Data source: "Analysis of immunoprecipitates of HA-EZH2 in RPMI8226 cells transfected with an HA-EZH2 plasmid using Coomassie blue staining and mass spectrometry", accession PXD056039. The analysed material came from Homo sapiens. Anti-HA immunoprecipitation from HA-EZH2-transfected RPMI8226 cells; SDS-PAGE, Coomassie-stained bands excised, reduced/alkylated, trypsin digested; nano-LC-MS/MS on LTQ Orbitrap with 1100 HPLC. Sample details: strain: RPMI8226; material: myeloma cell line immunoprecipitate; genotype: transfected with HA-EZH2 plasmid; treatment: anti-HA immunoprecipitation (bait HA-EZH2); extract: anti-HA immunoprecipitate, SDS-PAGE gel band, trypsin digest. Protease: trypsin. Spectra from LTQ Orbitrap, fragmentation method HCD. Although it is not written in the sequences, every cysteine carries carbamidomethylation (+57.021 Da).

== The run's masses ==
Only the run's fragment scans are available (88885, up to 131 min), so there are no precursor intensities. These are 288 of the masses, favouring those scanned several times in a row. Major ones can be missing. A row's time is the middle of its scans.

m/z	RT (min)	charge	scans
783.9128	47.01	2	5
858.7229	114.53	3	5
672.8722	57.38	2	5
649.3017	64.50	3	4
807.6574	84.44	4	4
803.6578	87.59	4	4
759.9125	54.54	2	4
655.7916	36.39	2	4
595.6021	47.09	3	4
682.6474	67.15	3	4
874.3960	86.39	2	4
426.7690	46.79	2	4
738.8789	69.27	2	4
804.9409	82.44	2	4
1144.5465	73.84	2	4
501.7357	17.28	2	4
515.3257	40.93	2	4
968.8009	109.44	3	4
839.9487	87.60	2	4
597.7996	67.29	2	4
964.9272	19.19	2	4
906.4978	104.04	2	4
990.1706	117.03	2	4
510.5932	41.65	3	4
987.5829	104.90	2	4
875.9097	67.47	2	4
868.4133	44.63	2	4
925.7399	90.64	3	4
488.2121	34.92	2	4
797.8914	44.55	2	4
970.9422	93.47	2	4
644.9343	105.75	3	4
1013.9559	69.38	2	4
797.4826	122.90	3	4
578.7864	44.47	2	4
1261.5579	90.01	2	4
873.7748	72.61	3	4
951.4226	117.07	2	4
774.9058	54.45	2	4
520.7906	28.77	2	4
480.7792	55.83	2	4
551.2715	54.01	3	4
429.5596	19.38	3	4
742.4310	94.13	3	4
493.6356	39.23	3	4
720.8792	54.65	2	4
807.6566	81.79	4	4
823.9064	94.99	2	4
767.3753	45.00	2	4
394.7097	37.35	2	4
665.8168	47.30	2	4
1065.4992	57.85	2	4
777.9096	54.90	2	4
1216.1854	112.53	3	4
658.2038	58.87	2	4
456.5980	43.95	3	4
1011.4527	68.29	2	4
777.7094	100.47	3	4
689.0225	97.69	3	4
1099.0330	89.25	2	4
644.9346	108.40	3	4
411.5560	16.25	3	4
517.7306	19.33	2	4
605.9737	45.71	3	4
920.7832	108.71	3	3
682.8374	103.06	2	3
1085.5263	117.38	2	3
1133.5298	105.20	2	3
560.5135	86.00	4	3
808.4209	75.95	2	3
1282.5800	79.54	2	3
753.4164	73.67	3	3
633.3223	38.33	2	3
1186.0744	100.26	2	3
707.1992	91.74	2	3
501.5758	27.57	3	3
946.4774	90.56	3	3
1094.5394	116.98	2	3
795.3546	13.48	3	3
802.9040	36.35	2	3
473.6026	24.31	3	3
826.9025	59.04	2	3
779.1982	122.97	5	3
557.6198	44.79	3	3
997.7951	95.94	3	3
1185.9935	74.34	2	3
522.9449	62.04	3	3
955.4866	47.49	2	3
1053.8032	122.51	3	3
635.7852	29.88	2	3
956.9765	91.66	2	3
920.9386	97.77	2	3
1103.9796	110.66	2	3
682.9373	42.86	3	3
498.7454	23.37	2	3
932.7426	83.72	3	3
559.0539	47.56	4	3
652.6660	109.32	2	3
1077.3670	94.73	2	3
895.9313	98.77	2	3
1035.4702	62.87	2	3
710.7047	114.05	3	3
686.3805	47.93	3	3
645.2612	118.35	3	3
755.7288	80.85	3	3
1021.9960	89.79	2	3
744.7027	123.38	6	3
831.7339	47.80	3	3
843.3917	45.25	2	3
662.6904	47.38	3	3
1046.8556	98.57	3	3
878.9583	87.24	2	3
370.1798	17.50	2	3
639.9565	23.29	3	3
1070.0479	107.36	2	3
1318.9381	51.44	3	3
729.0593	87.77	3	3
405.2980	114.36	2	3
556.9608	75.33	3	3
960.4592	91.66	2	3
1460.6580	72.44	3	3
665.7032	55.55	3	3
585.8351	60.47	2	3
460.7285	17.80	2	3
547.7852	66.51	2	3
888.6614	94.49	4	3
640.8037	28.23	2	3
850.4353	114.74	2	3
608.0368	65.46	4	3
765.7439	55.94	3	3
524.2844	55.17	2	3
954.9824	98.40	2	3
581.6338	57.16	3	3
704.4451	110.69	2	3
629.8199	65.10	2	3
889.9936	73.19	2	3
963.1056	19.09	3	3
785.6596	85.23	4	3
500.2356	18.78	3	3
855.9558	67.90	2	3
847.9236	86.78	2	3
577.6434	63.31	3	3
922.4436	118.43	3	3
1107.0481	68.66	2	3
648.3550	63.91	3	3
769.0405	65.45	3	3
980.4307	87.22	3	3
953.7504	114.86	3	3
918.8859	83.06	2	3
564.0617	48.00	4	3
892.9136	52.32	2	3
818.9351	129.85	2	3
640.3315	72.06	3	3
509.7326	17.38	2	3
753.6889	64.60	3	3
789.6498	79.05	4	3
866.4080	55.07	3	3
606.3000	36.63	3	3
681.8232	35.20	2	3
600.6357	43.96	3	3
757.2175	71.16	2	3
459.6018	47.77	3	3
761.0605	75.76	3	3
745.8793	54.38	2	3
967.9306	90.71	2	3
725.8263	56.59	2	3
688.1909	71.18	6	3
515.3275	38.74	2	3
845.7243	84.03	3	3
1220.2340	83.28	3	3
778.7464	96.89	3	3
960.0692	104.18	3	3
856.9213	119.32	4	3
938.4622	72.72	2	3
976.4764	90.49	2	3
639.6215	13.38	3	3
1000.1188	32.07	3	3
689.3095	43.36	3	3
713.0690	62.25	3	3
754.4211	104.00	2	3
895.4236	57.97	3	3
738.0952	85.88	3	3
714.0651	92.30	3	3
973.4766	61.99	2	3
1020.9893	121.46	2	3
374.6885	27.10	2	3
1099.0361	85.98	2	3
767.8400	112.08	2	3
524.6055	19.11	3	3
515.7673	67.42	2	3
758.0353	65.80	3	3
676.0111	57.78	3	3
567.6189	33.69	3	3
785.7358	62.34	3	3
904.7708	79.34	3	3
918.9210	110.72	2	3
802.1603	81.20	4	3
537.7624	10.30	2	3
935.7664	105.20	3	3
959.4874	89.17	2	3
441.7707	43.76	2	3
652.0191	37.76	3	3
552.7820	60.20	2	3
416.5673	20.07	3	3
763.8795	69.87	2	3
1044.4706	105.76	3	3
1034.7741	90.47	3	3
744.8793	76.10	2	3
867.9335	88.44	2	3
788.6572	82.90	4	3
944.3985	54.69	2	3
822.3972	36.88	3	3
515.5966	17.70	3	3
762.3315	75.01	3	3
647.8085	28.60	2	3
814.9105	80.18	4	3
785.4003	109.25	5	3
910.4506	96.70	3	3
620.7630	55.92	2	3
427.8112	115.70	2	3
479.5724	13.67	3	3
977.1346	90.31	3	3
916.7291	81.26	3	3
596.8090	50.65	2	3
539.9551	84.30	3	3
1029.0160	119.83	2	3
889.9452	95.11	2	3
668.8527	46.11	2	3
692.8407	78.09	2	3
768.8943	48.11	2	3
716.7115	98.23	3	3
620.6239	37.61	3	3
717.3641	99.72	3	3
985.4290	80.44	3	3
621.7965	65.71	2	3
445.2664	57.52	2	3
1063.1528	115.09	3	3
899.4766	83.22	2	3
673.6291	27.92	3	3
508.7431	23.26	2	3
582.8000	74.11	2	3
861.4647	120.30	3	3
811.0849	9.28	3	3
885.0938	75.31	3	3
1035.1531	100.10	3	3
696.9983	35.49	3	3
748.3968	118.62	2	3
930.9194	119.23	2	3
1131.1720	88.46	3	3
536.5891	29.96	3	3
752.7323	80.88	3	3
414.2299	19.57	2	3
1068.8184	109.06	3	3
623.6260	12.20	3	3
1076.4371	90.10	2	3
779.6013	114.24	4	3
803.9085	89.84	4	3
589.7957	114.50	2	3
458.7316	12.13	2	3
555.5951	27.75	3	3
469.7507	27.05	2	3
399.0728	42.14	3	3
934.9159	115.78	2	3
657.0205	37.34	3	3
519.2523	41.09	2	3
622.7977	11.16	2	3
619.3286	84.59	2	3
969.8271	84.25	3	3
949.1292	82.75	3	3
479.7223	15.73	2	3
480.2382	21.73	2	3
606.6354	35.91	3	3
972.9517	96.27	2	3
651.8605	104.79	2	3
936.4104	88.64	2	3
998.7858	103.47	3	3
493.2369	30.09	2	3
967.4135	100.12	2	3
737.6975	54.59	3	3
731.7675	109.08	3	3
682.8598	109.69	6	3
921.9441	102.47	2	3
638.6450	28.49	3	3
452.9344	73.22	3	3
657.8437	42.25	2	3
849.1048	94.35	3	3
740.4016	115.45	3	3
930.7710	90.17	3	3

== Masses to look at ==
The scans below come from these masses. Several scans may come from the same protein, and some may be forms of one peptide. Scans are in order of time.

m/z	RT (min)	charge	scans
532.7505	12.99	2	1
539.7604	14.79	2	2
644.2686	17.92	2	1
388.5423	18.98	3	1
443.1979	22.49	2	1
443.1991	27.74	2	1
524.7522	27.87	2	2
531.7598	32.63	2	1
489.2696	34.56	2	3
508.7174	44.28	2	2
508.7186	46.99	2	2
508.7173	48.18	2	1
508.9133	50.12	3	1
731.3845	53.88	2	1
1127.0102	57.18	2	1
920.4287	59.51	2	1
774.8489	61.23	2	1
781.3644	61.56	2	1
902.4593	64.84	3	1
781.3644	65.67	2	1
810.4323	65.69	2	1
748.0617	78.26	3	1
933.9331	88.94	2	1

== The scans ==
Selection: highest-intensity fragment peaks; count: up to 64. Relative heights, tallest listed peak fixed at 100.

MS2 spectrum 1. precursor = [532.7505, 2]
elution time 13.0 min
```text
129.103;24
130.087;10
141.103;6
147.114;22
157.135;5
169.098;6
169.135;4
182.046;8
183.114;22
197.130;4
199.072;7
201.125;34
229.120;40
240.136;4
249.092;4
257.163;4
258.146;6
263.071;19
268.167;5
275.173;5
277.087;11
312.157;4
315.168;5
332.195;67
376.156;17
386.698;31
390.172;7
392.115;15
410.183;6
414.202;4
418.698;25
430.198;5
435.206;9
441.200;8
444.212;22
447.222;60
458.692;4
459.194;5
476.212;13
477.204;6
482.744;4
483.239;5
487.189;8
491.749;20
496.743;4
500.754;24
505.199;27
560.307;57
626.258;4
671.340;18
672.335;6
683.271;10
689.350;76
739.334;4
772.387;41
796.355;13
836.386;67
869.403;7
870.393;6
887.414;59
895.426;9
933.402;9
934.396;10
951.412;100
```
First choice: LDM(ox)EIDGQK, 0.99
From: SWI/SNF-related matrix-associated actin-dependent regulator of chromatin subfamily B member 1 (SMARCB1, Q12824)
Peak identities: y1-H2O at 129.10, y1-NH3 at 130.09, y1 at 147.11, a2 at 201.13, b2 at 229.12, internal M(ox)E-CO at 249.09, y2-H2O at 257.16, y2-NH3 at 258.15, internal DM(ox) at 263.07, y2 at 275.17, internal M(ox)E at 277.09, b3-CH4SO at 312.16, y3-NH3 at 315.17, y3 at 332.20, b3 at 376.16, y7-CH4SO++ at 386.70, internal M(ox)EI at 390.17, internal DM(ox)E at 392.12, y7-NH3++ at 410.18, internal IDGQ at 414.20, y7++ at 418.70, y4-NH3 at 430.20, b4-CH4SO at 441.20, y8-CH4SO++ at 444.21, y4 at 447.22, y8++ at 476.21, a4 at 477.20, b4-H2O at 487.19, parent-CH4SO++ at 500.75, b4 at 505.20, y5 at 560.31, y6-H2O at 671.34, y6 at 689.35, y7-CH4SO at 772.39, y7 at 836.39, y8-CH4SO at 887.41, y8-H2O at 933.40, y8-NH3 at 934.40, y8 at 951.41

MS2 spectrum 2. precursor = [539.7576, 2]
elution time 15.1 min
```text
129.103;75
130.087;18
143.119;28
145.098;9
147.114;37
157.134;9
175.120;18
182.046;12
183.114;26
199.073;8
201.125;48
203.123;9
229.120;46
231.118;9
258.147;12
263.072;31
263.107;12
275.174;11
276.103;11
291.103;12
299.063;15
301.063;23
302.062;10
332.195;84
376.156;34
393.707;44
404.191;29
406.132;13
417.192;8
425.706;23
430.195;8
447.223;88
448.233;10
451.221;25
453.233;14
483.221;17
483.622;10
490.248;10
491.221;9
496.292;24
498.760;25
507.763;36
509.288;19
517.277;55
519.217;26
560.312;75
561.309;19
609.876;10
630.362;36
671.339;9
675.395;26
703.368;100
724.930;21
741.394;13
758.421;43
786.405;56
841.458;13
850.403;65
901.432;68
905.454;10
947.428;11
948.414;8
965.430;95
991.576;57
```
Compared with scan 1, the neutral mass is about 14.01 Da heavier. Recurring here: that scan's b2, b3, y1, y2, y3, y4 and y5. Moved by the same mass, divided by the ion's charge: scan 1's b4 to 519.22, y6 to 703.37, y7 to 850.40, y7++ to 425.71, y8 to 965.43.
First choice: LDM(ox)E(me)IDGQK, 0.90
From: SWI/SNF-related matrix-associated actin-dependent regulator of chromatin subfamily B member 1 (SMARCB1, Q12824)
Peak identities: y1-H2O at 129.10, y1-NH3 at 130.09, y1 at 147.11, a2 at 201.13, b2 at 229.12, y2-NH3 at 258.15, internal DM(ox) at 263.07, internal M(ox)E(me)-CO at 263.11, y2 at 275.17, internal M(ox)E(me) at 291.10, y3 at 332.20, b3 at 376.16, y7-CH4SO++ at 393.71, internal M(ox)E(me)I at 404.19, internal DM(ox)E(me) at 406.13, y7-NH3++ at 417.19, y7++ at 425.71, y4-NH3 at 430.20, y4 at 447.22, y8-CH4SO++ at 451.22, y8++ at 483.22, a4 at 491.22, parent-CH4SO++ at 507.76, b4 at 519.22, y5 at 560.31, y6 at 703.37, y7-CH4SO at 786.41, y7 at 850.40, y8-CH4SO at 901.43, y8-H2O at 947.43, y8 at 965.43

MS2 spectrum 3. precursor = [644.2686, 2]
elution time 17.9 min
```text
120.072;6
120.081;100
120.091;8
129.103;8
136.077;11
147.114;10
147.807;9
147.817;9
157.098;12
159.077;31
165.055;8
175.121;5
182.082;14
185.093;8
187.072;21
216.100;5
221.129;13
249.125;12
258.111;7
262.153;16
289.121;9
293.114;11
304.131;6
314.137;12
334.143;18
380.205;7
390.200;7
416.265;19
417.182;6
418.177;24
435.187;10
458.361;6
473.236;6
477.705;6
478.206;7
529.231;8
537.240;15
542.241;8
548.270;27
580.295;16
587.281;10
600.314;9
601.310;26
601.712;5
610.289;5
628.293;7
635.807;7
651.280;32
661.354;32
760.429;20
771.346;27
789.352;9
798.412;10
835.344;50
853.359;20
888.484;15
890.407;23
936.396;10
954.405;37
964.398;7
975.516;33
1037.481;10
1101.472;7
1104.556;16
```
First choice: DAFTW(ox)NM(ox)NEK, 0.90
From: SWI/SNF-related matrix-associated actin-dependent regulator of chromatin subfamily B member 1 (SMARCB1, Q12824)
Peak identities: Imm-F at 120.08, y1-H2O at 129.10, y1 at 147.11, a2 at 159.08, b2 at 187.07, internal FT-CO at 221.13, internal FT at 249.13, internal TW(ox) at 304.13, b3 at 334.14, y3 at 390.20, b4-H2O at 417.18, y6-H2O++ at 418.18, b4 at 435.19, y4-CH4SO at 473.24, y7++ at 477.71, y7++ isotope at 478.21, y4 at 537.24, y8-H2O++ at 542.24, y5-CH4SO at 587.28, y5 at 651.28, y6-CH4SO at 789.35, y6-H2O at 835.34, y6 at 853.36, y7-CH4SO at 890.41, y7-H2O at 936.40, y7 at 954.41, y8-CH4SO at 1037.48, y8 at 1101.47

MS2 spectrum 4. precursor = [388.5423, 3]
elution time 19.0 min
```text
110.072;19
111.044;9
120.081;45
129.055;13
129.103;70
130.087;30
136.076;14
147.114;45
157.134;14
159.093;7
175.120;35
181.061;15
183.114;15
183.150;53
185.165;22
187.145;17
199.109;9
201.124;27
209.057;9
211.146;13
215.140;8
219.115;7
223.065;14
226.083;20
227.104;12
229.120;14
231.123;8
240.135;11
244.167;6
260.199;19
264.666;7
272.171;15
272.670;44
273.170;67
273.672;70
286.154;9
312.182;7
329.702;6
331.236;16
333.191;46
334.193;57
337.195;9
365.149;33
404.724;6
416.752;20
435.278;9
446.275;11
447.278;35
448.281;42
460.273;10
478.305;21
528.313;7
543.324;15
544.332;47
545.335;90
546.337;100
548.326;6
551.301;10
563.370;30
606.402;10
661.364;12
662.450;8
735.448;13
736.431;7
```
First choice: ENSPEKFALK as its M+1 isotope, 0.99
From: SWI/SNF-related matrix-associated actin-dependent regulator of chromatin subfamily B member 1 (SMARCB1, Q12824)
Peak identities: Imm-F at 120.08, y1-H2O at 129.10, y1-NH3 at 130.09, y1 at 147.11, b2-H2O at 226.08, y2 at 260.20, y3 at 331.24, y7++ at 416.75, y8++ at 460.27, y4 at 478.31, y5 at 606.40, y6 at 735.45

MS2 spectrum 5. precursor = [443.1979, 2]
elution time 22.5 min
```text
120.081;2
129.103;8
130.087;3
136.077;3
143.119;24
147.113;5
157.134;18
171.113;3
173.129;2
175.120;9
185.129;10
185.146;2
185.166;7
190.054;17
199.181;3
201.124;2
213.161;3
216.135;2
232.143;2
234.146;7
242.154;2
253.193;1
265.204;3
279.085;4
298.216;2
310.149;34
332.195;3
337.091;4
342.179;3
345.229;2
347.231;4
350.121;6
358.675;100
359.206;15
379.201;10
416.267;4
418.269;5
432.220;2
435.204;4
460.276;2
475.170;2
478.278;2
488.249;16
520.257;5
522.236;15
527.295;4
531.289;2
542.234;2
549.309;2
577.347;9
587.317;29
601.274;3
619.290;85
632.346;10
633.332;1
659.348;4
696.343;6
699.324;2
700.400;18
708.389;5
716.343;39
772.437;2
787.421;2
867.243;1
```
First choice: (ac)-M(ox)M(ox)MALSK, 0.90
From: SWI/SNF-related matrix-associated actin-dependent regulator of chromatin subfamily B member 1 (SMARCB1, Q12824)
Peak identities: y1-H2O at 129.10, y1-NH3 at 130.09, y1 at 147.11, b1 at 190.05, y4-NH3++ at 201.12, y2-H2O at 216.14, y2 at 234.15, b2 at 337.09, y3 at 347.23, y4 at 418.27, b4-CH4SO at 475.17, y5 at 549.31, y6-CH4SO at 632.35, y6 at 696.34
Another precursor seems to contribute: GLPPSMER (2+), giving b2 at 171.11, y1 at 175.12, y3 at 435.20, y4 at 522.24, y5 at 619.29, y6 at 716.34

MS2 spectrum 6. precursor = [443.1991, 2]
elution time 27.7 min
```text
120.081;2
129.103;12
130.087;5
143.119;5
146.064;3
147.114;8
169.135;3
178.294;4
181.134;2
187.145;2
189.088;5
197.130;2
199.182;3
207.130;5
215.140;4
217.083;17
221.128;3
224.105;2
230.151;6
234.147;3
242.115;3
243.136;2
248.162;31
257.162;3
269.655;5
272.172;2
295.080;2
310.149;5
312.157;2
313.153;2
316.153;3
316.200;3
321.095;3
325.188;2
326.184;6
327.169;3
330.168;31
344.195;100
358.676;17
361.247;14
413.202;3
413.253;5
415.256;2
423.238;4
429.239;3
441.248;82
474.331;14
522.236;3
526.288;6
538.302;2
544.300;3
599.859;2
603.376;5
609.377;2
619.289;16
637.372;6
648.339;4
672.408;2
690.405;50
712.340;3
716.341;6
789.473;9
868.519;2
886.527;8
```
First choice: (ac)-MM(ox)M(ox)ALSK, 0.75; else (ac)-M(ox)MM(ox)ALSK, 0.10
These differ only in where the modification sits.
From: SWI/SNF-related matrix-associated actin-dependent regulator of chromatin subfamily B member 1 (SMARCB1, Q12824)
Peak identities for the first candidate: y1-H2O at 129.10, y1-NH3 at 130.09, a1 at 146.06, y1 at 147.11, y2 at 234.15, b2 at 321.10, y6-CH4SO at 648.34, y6 at 712.34

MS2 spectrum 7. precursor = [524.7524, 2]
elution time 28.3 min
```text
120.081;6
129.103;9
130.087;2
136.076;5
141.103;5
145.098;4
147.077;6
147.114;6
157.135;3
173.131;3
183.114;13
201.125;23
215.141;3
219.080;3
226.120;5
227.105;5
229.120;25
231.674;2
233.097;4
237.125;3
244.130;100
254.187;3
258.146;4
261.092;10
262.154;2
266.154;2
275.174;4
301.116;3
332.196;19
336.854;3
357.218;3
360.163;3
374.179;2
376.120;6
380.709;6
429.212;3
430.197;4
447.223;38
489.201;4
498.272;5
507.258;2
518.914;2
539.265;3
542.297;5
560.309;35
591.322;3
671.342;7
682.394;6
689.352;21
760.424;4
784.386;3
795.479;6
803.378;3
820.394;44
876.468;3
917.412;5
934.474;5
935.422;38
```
Against scan 1, the neutral mass is about 16.00 Da lighter. The peaks in common include that scan's b2, y1, y2, y3, y4, y5 and y6. Moved by the same mass: scan 1's b3 to 360.16, b4 to 489.20, y7 to 820.39, y8 to 935.42.
First choice: LDMEIDGQK, 0.99
From: SWI/SNF-related matrix-associated actin-dependent regulator of chromatin subfamily B member 1 (SMARCB1, Q12824)
Peak identities: y1-H2O at 129.10, y1-NH3 at 130.09, y1 at 147.11, a2 at 201.13, b2 at 229.12, internal ME-CO at 233.10, y2-NH3 at 258.15, internal ME at 261.09, y2 at 275.17, internal DGQ at 301.12, y3 at 332.20, b3 at 360.16, internal MEI at 374.18, internal DME at 376.12, y4-H2O at 429.21, y4-NH3 at 430.20, y4 at 447.22, b4 at 489.20, y5-H2O at 542.30, y5 at 560.31, y6-H2O at 671.34, y6 at 689.35, y7 at 820.39, y8-H2O at 917.41, y8 at 935.42

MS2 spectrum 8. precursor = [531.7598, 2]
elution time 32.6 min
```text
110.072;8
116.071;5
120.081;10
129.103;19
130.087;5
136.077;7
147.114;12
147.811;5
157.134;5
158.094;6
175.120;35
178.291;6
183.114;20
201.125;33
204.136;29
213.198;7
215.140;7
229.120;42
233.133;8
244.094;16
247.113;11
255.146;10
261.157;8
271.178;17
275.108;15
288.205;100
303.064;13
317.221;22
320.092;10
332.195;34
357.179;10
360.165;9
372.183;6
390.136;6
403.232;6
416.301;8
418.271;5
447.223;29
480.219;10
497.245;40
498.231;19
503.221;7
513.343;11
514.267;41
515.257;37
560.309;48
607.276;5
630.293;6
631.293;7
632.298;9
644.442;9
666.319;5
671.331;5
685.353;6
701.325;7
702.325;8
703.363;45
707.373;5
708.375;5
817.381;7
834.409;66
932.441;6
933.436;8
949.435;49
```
Against scan 7, the neutral mass is about 14.01 Da heavier. Shared peaks include scan 7's b2, b3, y1, y3, y4 and y5. Moved by the same mass: that scan's b4 to 503.22, y6 to 703.36, y7 to 834.41, y8 to 949.44.
First choice: LDME(me)IDGQK, 0.90
From: SWI/SNF-related matrix-associated actin-dependent regulator of chromatin subfamily B member 1 (SMARCB1, Q12824)
Peak identities: y1-H2O at 129.10, y1-NH3 at 130.09, y1 at 147.11, a2 at 201.13, b2 at 229.12, y3 at 332.20, b3 at 360.17, internal DME(me) at 390.14, y4 at 447.22, b4 at 503.22, y5 at 560.31, y6-H2O at 685.35, y6 at 703.36, y7-NH3 at 817.38, y7 at 834.41, y8 at 949.44

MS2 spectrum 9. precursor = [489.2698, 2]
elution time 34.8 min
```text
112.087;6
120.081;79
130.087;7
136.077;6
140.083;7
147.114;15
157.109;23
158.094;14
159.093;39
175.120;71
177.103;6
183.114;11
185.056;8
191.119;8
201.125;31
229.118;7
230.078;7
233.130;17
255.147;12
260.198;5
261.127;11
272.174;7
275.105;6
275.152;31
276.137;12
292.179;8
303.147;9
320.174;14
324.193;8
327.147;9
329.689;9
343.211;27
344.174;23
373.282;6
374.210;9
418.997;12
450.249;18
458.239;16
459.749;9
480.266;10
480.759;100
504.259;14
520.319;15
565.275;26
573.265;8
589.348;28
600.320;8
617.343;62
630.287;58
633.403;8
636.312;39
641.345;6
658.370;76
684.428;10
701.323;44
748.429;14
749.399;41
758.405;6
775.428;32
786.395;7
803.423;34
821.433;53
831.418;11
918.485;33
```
First choice: RYPSLWR, 0.99
From: SWI/SNF-related matrix-associated actin-dependent regulator of chromatin subfamily B member 1 (SMARCB1, Q12824)
Peak identities: Imm-R-NH3 at 112.09, Imm-Y at 136.08, y1-H2O at 157.11, y1-NH3 at 158.09, Imm-W at 159.09, y1 at 175.12, internal SL-H2O at 183.11, internal SL at 201.13, internal YP-CO at 233.13, internal YP at 261.13, a2 at 292.18, b2-NH3 at 303.15, b2 at 320.17, y5++ at 329.69, y2-NH3 at 344.17, parent-H2O++ at 480.27, parent-NH3++ at 480.76, b4 at 504.26, a5 at 589.35, b5-NH3 at 600.32, b5 at 617.34, y5-NH3 at 641.35, y5 at 658.37, a6 at 775.43, b6-NH3 at 786.40, b6 at 803.42, y6 at 821.43

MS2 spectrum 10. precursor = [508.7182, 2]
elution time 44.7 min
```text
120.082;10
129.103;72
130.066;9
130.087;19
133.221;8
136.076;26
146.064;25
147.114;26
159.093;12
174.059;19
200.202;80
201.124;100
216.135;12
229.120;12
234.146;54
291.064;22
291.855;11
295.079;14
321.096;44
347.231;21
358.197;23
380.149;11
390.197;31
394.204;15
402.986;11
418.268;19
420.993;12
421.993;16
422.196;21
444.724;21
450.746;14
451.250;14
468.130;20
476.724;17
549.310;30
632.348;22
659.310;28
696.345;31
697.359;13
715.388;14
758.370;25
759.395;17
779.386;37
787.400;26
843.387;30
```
Against scan 5, this peptide measures about 131.04 Da heavier. The peaks in common include that scan's y1, y2, y3, y4, y5 and y6. Moved by the same mass: scan 5's b1 to 321.10 (b2 here), b2 to 468.13 (b3 here).
First choice: (ac)-MM(ox)M(ox)MALSK, 0.98
From: SWI/SNF-related matrix-associated actin-dependent regulator of chromatin subfamily B member 1 (SMARCB1, Q12824)
Peak identities: y1-H2O at 129.10, y1-NH3 at 130.09, a1 at 146.06, y1 at 147.11, b1 at 174.06, y4-NH3++ at 201.12, y2-H2O at 216.14, y2 at 234.15, internal M(ox)M(ox) at 295.08, b2 at 321.10, y3 at 347.23, y7-CH4SO++ at 390.20, y4 at 418.27, y7++ at 422.20, b3 at 468.13, parent-CH4SO++ at 476.72, y5 at 549.31, y6-CH4SO at 632.35, y6 at 696.35, y7-CH4SO at 779.39, y7 at 843.39

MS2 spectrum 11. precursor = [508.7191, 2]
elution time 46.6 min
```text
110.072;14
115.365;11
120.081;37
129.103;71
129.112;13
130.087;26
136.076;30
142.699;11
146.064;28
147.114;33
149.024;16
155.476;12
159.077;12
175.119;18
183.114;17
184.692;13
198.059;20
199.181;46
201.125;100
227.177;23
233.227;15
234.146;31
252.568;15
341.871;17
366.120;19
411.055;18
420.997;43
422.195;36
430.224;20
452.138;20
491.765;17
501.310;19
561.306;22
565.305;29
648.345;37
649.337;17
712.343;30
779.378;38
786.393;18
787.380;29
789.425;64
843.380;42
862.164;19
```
The same precursor as scan 10, but 2 min later. A modification may sit on another residue here, which would move the fragments between the two sites. The peaks in common include scan 10's y1, y2, y7 and y7++.
First choice: (ac)-MMM(ox)M(ox)ALSK, 0.95
From: SWI/SNF-related matrix-associated actin-dependent regulator of chromatin subfamily B member 1 (SMARCB1, Q12824)
Peak identities: y1-H2O at 129.10, y1-NH3 at 130.09, a1 at 146.06, y1 at 147.11, y4-NH3++ at 201.13, y2 at 234.15, internal M(ox)M(ox)A at 366.12, y7++ at 422.20, b3 at 452.14, y5-CH4SO at 501.31, y5 at 565.31, y6-CH4SO at 648.35, y6 at 712.34, y7 at 843.38

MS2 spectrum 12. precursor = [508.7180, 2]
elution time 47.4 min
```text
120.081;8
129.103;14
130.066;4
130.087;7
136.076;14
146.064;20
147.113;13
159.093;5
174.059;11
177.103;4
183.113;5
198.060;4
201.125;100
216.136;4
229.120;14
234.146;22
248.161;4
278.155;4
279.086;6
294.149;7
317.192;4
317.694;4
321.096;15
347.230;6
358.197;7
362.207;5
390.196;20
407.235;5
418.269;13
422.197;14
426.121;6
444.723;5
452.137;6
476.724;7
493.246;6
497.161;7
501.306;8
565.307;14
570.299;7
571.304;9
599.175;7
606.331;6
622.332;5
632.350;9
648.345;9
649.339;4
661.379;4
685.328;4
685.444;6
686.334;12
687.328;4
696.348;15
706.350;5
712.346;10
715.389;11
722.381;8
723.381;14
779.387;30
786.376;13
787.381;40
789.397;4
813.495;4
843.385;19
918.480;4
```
The same precursor as scan 10, but 3 min later. A modification may sit on another residue here, which would move the fragments between the two sites. The peaks in common include that scan's b2, y1, y2, y3, y4, y6, y7 and y7++.
First choice: (ac)-MM(ox)MM(ox)ALSK, 0.95
From: SWI/SNF-related matrix-associated actin-dependent regulator of chromatin subfamily B member 1 (SMARCB1, Q12824)
Peak identities: y1-H2O at 129.10, y1-NH3 at 130.09, a1 at 146.06, y1 at 147.11, b1 at 174.06, y4-NH3++ at 201.13, y2-H2O at 216.14, y2 at 234.15, internal M(ox)M at 279.09, b2 at 321.10, y3 at 347.23, y7-CH4SO++ at 390.20, y4 at 418.27, y7++ at 422.20, internal M(ox)MM(ox) at 426.12, b3 at 452.14, parent-CH4SO++ at 476.72, internal M(ox)MM(ox)A at 497.16, y5-CH4SO at 501.31, y5 at 565.31, b4 at 599.18, y6-CH4SO at 632.35, y6 at 696.35, y7-CH4SO at 779.39, y7 at 843.39

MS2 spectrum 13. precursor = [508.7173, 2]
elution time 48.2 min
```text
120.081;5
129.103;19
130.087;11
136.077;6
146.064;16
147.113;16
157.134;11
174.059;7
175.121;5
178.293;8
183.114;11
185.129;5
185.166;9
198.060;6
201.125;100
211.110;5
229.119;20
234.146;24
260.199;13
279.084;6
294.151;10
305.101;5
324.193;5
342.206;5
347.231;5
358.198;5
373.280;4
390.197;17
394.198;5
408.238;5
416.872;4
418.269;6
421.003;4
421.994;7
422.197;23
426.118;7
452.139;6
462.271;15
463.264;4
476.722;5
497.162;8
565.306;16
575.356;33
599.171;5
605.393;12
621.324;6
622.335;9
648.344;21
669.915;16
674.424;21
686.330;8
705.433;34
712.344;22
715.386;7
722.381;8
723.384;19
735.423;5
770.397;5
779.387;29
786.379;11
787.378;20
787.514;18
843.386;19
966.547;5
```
The same precursor as scan 12. A modification may sit on another residue here, which would move the fragments between the two sites. Shared peaks include that scan's b4, y1, y2, y3, y4, y5, y7 and y7++.
First choice: (ac)-MMM(ox)M(ox)ALSK, 0.99
From: SWI/SNF-related matrix-associated actin-dependent regulator of chromatin subfamily B member 1 (SMARCB1, Q12824)
Peak identities: y1-H2O at 129.10, y1-NH3 at 130.09, a1 at 146.06, y1 at 147.11, b1 at 174.06, y4-NH3++ at 201.13, y2 at 234.15, b2 at 305.10, y3 at 347.23, y7-CH4SO++ at 390.20, y4 at 418.27, y7++ at 422.20, internal MM(ox)M(ox) at 426.12, b3 at 452.14, parent-CH4SO++ at 476.72, internal MM(ox)M(ox)A at 497.16, y5 at 565.31, b4 at 599.17, y6-CH4SO at 648.34, y6 at 712.34, y7-CH4SO at 779.39, y7 at 843.39

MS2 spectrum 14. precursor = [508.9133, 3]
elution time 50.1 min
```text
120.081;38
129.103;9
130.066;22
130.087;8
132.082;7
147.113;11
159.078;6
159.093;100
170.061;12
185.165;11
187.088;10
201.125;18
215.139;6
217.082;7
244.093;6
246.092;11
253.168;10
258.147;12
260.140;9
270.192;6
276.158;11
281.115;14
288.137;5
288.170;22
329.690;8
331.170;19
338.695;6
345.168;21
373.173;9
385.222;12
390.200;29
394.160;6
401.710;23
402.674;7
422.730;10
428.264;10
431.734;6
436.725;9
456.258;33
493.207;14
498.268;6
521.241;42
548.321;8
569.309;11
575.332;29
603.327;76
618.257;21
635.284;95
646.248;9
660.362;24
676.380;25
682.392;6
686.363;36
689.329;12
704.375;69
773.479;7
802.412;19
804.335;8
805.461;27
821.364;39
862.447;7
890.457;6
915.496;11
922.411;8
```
First choice: LRDAFTWNMNEK, 0.99
From: SWI/SNF-related matrix-associated actin-dependent regulator of chromatin subfamily B member 1 (SMARCB1, Q12824)
Peak identities: Imm-F at 120.08, y1-H2O at 129.10, y1-NH3 at 130.09, y1 at 147.11, Imm-W at 159.09, y3-NH3++ at 187.09, internal NE at 244.09, internal NM at 246.09, b2-NH3 at 253.17, y2-H2O at 258.15, internal TW-CO at 260.14, b2 at 270.19, y2 at 276.16, internal TW at 288.14, y3-NH3 at 373.17, b3 at 385.22, y3 at 390.20, y6-NH3++ at 402.67, a4 at 428.26, b7-H2O++ at 436.73, b4 at 456.26, y4 at 521.24, a5 at 575.33, b5 at 603.33, y5-NH3 at 618.26, y5 at 635.28, a6 at 676.38, b6-H2O at 686.36, b6 at 704.38, y6-NH3 at 804.34, y6 at 821.36, b7 at 890.46, y7 at 922.41

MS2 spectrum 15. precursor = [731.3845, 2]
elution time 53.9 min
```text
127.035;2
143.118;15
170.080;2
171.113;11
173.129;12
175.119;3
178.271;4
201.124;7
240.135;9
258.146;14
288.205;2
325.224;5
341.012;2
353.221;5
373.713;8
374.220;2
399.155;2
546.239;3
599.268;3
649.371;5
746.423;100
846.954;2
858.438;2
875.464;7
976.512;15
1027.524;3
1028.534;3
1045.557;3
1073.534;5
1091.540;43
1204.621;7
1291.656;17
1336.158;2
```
First choice: AVSIS(fo)TEPPTYLR, 0.90
From: SWI/SNF-related matrix-associated actin-dependent regulator of chromatin subfamily B member 1 (SMARCB1, Q12824)
Peak identities: a2 at 143.12, b2 at 171.11, internal SI-CO at 173.13, y1 at 175.12, internal SI at 201.12, b3-H2O at 240.14, b3 at 258.15, y2 at 288.21, b4-H2O at 353.22, y6++ at 373.71, y5 at 649.37, y6 at 746.42, y7-NH3 at 858.44, y7 at 875.46, y8 at 976.51, y9-H2O at 1073.53, y9 at 1091.54, y10 at 1204.62, y11 at 1291.66

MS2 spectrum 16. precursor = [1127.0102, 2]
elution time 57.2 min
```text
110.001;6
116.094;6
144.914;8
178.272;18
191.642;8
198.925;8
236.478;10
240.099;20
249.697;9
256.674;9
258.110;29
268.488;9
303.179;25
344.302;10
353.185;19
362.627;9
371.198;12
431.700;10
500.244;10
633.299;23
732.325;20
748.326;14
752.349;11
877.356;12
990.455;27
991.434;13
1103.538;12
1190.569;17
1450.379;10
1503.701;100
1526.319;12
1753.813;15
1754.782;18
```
First choice: Q(deam)QIESYPTDSILEDQSDQR, 0.95
From: SWI/SNF-related matrix-associated actin-dependent regulator of chromatin subfamily B member 1 (SMARCB1, Q12824)
Peak identities: b2-H2O at 240.10, b2 at 258.11, y2 at 303.18, b3-H2O at 353.19, b3 at 371.20, y5 at 633.30, b6-H2O at 732.33, y6 at 748.33, y13++ at 752.35, y8 at 990.46, y9 at 1103.54, y10 at 1190.57, y13 at 1503.70

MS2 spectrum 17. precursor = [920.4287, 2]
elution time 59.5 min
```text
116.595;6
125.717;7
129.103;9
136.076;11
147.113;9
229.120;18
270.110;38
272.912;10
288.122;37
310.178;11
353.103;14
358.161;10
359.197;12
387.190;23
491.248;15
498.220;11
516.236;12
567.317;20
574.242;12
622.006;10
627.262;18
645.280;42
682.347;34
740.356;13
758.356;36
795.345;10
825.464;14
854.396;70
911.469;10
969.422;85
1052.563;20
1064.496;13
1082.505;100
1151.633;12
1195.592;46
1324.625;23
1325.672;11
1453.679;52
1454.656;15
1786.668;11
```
First choice: ASEVEEILDGN(deam)DEKYK, 0.98
From: SWI/SNF-related matrix-associated actin-dependent regulator of chromatin subfamily B member 1 (SMARCB1, Q12824)
Peak identities: y1-H2O at 129.10, Imm-Y at 136.08, y1 at 147.11, internal EV at 229.12, b3-H2O at 270.11, b3 at 288.12, y2 at 310.18, internal EVE at 358.16, a4 at 359.20, b4 at 387.19, b5-H2O at 498.22, b5 at 516.24, y4 at 567.32, b6-H2O at 627.26, b6 at 645.28, y5 at 682.35, b7-H2O at 740.36, b7 at 758.36, y7 at 854.40, y8 at 969.42, y9-H2O at 1064.50, y9 at 1082.51, y10 at 1195.59, y11 at 1324.63, y12 at 1453.68

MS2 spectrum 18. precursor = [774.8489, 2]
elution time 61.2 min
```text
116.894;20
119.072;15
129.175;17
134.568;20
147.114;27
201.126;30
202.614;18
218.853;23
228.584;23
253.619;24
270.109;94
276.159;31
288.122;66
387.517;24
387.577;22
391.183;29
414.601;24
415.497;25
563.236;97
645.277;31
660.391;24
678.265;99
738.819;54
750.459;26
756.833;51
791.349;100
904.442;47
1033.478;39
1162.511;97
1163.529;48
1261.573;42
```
Relative to scan 17, the neutral mass is about 291.16 Da lighter. Recurring here: scan 17's b3, b6 and y1. Moved by the same mass: scan 17's y4 to 276.16 (y2 here), y5 to 391.18 (y3 here), y7 to 563.24 (y5 here), y8 to 678.27 (y6 here), y9 to 791.35 (y7 here).
First choice: ASEVEEILDGN(deam)DEK, 0.98
From: SWI/SNF-related matrix-associated actin-dependent regulator of chromatin subfamily B member 1 (SMARCB1, Q12824)
Peak identities: y1 at 147.11, b3-H2O at 270.11, y2 at 276.16, b3 at 288.12, y3 at 391.18, y5 at 563.24, b6 at 645.28, y6 at 678.27, y7 at 791.35, y8 at 904.44, y9 at 1033.48, y10 at 1162.51

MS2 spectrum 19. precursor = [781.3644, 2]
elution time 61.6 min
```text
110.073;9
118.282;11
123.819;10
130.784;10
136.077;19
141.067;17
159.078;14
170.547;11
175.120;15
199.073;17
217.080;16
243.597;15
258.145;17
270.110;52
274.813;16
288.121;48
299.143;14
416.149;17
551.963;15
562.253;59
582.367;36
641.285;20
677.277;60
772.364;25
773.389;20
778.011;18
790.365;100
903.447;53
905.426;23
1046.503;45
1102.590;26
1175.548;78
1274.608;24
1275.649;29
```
Against scan 18, the neutral mass is about 13.03 Da heavier. Recurring here: scan 18's b3. Shifted by that mass: scan 18's y9 to 1046.50, y10 to 1175.55.
First choice: ASEVEE(me)ILDGNDEK, 0.90
From: SWI/SNF-related matrix-associated actin-dependent regulator of chromatin subfamily B member 1 (SMARCB1, Q12824)
Peak identities: b2-H2O at 141.07, b2 at 159.08, y2-H2O at 258.15, b3-H2O at 270.11, b3 at 288.12, y5 at 562.25, b6-H2O at 641.29, y6 at 677.28, b7 at 772.36, y7 at 790.37, y8 at 903.45, y9 at 1046.50, y10 at 1175.55, y11 at 1274.61

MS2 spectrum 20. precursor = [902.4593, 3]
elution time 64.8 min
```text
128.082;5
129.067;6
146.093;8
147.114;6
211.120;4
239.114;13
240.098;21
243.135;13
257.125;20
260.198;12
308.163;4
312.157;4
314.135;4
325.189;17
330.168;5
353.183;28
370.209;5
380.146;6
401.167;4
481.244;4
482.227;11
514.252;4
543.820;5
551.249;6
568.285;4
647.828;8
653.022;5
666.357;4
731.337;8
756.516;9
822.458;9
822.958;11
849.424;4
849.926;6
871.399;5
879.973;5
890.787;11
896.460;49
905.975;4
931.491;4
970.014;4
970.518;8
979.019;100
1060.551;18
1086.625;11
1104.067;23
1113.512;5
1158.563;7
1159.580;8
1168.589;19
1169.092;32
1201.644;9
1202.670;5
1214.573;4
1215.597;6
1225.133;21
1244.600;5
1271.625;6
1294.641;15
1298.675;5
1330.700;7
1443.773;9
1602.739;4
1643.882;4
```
First choice: QQIESYPTDSILEDQSDQRVIIK, 0.99
From: SWI/SNF-related matrix-associated actin-dependent regulator of chromatin subfamily B member 1 (SMARCB1, Q12824)
Peak identities: y1 at 147.11, b2-H2O at 239.11, b2-NH3 at 240.10, internal IE at 243.14, b2 at 257.13, y2 at 260.20, internal IES-H2O at 312.16, internal PTD at 314.14, internal IES at 330.17, b3-NH3 at 353.18, b3 at 370.21, internal ESY at 380.15, internal PTDS at 401.17, b4-H2O at 481.24, b4-NH3 at 482.23, internal PTDSI at 514.25, y9++ at 543.82, b6-H2O at 731.34, y6 at 756.52, y14++ at 822.46, y14++ isotope at 822.96, y15++ at 879.97, parent-H2O+++ at 896.46, y17-H2O++ at 970.01, y17-NH3++ at 970.52, y17++ at 979.02, y18++ at 1060.55, y9 at 1086.63, y19++ at 1104.07, y20-H2O++ at 1159.58, y20++ at 1168.59, y20++ isotope at 1169.09, y10 at 1201.64, y21++ at 1225.13, b22-NH3++ at 1271.63, y11 at 1330.70, y12 at 1443.77, b14-NH3 at 1602.74, y14 at 1643.88

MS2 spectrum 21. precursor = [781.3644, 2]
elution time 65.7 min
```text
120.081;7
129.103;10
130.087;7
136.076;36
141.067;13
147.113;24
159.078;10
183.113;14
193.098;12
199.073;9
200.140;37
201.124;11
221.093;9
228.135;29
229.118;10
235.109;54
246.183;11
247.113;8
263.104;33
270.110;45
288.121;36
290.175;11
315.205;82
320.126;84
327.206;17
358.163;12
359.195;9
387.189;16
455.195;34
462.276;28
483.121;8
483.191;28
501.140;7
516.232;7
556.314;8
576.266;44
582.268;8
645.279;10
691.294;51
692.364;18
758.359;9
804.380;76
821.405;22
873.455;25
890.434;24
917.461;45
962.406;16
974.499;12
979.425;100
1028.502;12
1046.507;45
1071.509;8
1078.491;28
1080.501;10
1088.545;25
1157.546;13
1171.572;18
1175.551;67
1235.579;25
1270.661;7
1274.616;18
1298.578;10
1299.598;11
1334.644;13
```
The same precursor as scan 19, but 4 min later. A modification may sit on another residue here, which would move the fragments between the two sites. Recurring here: scan 19's b2, b3, y9, y10 and y11.
First choice: ASEVEEILDGNDE(me)K, 0.85
From: SWI/SNF-related matrix-associated actin-dependent regulator of chromatin subfamily B member 1 (SMARCB1, Q12824)
Peak identities: y1-H2O at 129.10, y1-NH3 at 130.09, b2-H2O at 141.07, y1 at 147.11, b2 at 159.08, b3-H2O at 270.11, b3 at 288.12, y2 at 290.18, internal EVE at 358.16, a4 at 359.20, b4 at 387.19, b5 at 516.23, y5 at 576.27, b6 at 645.28, y6 at 691.29, b7 at 758.36, y7 at 804.38, y8 at 917.46, y9-H2O at 1028.50, y9 at 1046.51, b11 at 1157.55, y10 at 1175.55, y11 at 1274.62

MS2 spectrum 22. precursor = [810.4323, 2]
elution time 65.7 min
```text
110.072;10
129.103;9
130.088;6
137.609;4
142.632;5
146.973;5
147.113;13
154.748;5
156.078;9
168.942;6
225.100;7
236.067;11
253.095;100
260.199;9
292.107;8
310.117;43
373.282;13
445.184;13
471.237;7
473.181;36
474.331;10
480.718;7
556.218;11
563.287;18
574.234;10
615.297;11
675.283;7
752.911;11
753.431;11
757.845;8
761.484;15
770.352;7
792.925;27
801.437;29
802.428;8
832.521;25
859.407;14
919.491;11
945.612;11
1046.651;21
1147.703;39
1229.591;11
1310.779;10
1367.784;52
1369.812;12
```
First choice: DHGYTTLATSVTLLK, 0.99
From: SWI/SNF-related matrix-associated actin-dependent regulator of chromatin subfamily B member 1 (SMARCB1, Q12824)
Peak identities: Imm-H at 110.07, y1-H2O at 129.10, y1-NH3 at 130.09, y1 at 147.11, a2 at 225.10, b2 at 253.10, y2 at 260.20, b3-H2O at 292.11, b3 at 310.12, y3 at 373.28, a4 at 445.18, b4 at 473.18, y4 at 474.33, b5-H2O at 556.22, b5 at 574.23, b12-H2O++ at 615.30, b6 at 675.28, y7 at 761.48, b7-H2O at 770.35, parent-H2O++ at 801.44, y8 at 832.52, b8 at 859.41, y9 at 945.61, y10 at 1046.65, y11 at 1147.70, b12-H2O at 1229.59, y12 at 1310.78, y13 at 1367.78

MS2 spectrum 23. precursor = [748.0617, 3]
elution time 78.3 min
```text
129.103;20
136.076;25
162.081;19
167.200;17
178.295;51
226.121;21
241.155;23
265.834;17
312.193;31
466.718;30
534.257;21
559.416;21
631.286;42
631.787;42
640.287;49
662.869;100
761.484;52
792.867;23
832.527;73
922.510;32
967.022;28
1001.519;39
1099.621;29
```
First choice: (fo)-IVASSHDHGYTTLATSVTLLK, 0.35
From: a variant or close relative of SWI/SNF-related matrix-associated actin-dependent regulator of chromatin subfamily B member 1 (SMARCB1, Q12824), if the peptide is right
Peak identities: y1-H2O at 129.10, Imm-Y at 136.08, b2 at 241.16, b3 at 312.19, b9++ at 466.72, b12-H2O++ at 640.29, y7 at 761.48, y8 at 832.53, y19++ at 1001.52

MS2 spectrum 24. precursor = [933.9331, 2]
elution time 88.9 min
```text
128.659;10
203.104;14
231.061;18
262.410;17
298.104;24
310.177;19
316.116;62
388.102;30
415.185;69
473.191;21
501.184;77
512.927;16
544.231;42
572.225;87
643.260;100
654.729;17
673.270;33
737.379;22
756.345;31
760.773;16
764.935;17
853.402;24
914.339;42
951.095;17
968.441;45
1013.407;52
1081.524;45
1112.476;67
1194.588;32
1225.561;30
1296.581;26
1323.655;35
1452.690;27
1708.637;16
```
First choice: (fo)-ASEVEEILDGNDEKYK, 0.75; else AS(fo)EVEEILDGNDEKYK, 0.10
These differ only in where the modification sits.
From: SWI/SNF-related matrix-associated actin-dependent regulator of chromatin subfamily B member 1 (SMARCB1, Q12824)
Peak identities for the first candidate: b3-H2O at 298.10, y2 at 310.18, b3 at 316.12, b4 at 415.19, b5 at 544.23, b6 at 673.27, y7 at 853.40, y8 at 968.44, y9 at 1081.52, y10 at 1194.59, y11 at 1323.66, y12 at 1452.69

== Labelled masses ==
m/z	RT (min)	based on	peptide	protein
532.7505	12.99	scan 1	LDM(ox)EIDGQK	SMARCB1
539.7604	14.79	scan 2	LDM(ox)E(me)IDGQK	SMARCB1
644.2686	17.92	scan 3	DAFTW(ox)NM(ox)NEK	SMARCB1
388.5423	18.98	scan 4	ENSPEKFALK as its M+1 isotope	SMARCB1
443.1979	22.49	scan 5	(ac)-M(ox)M(ox)MALSK	SMARCB1
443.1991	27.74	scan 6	(ac)-MM(ox)M(ox)ALSK (site uncertain)	SMARCB1
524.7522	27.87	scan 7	LDMEIDGQK	SMARCB1
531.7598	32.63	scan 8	LDME(me)IDGQK	SMARCB1
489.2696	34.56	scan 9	RYPSLWR	SMARCB1
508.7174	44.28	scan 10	(ac)-MM(ox)M(ox)MALSK	SMARCB1
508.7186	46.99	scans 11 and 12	(ac)-MMM(ox)M(ox)ALSK	SMARCB1
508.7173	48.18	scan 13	(ac)-MMM(ox)M(ox)ALSK	SMARCB1
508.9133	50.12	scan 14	LRDAFTWNMNEK	SMARCB1
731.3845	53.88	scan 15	AVSIS(fo)TEPPTYLR	SMARCB1
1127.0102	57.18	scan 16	Q(deam)QIESYPTDSILEDQSDQR	SMARCB1
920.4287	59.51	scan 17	ASEVEEILDGN(deam)DEKYK	SMARCB1
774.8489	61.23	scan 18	ASEVEEILDGN(deam)DEK	SMARCB1
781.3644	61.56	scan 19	ASEVEE(me)ILDGNDEK	SMARCB1
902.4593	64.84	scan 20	QQIESYPTDSILEDQSDQRVIIK	SMARCB1
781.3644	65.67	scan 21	ASEVEEILDGNDE(me)K	SMARCB1
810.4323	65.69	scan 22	DHGYTTLATSVTLLK	SMARCB1
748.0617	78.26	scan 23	(fo)-IVASSHDHGYTTLATSVTLLK (only a guess)	a variant or close relative of SMARCB1, if the peptide is right
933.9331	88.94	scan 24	(fo)-ASEVEEILDGNDEKYK (site uncertain)	SMARCB1

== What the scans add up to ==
- Scans 1, 2, 3, 4, 5, 6, 7, 8, 9, 10, 11, 12, 13, 14, 15, 16, 17, 18, 19, 20, 21, 22 and 24: 13 peptides of SWI/SNF-related matrix-associated actin-dependent regulator of chromatin subfamily B member 1 (SMARCB1, Q12824). These scans cover residues 1-8, 46-52, 78-121, 191-211, 243-265 and 287-296 of its 385 residues. Scan 23 may belong here too.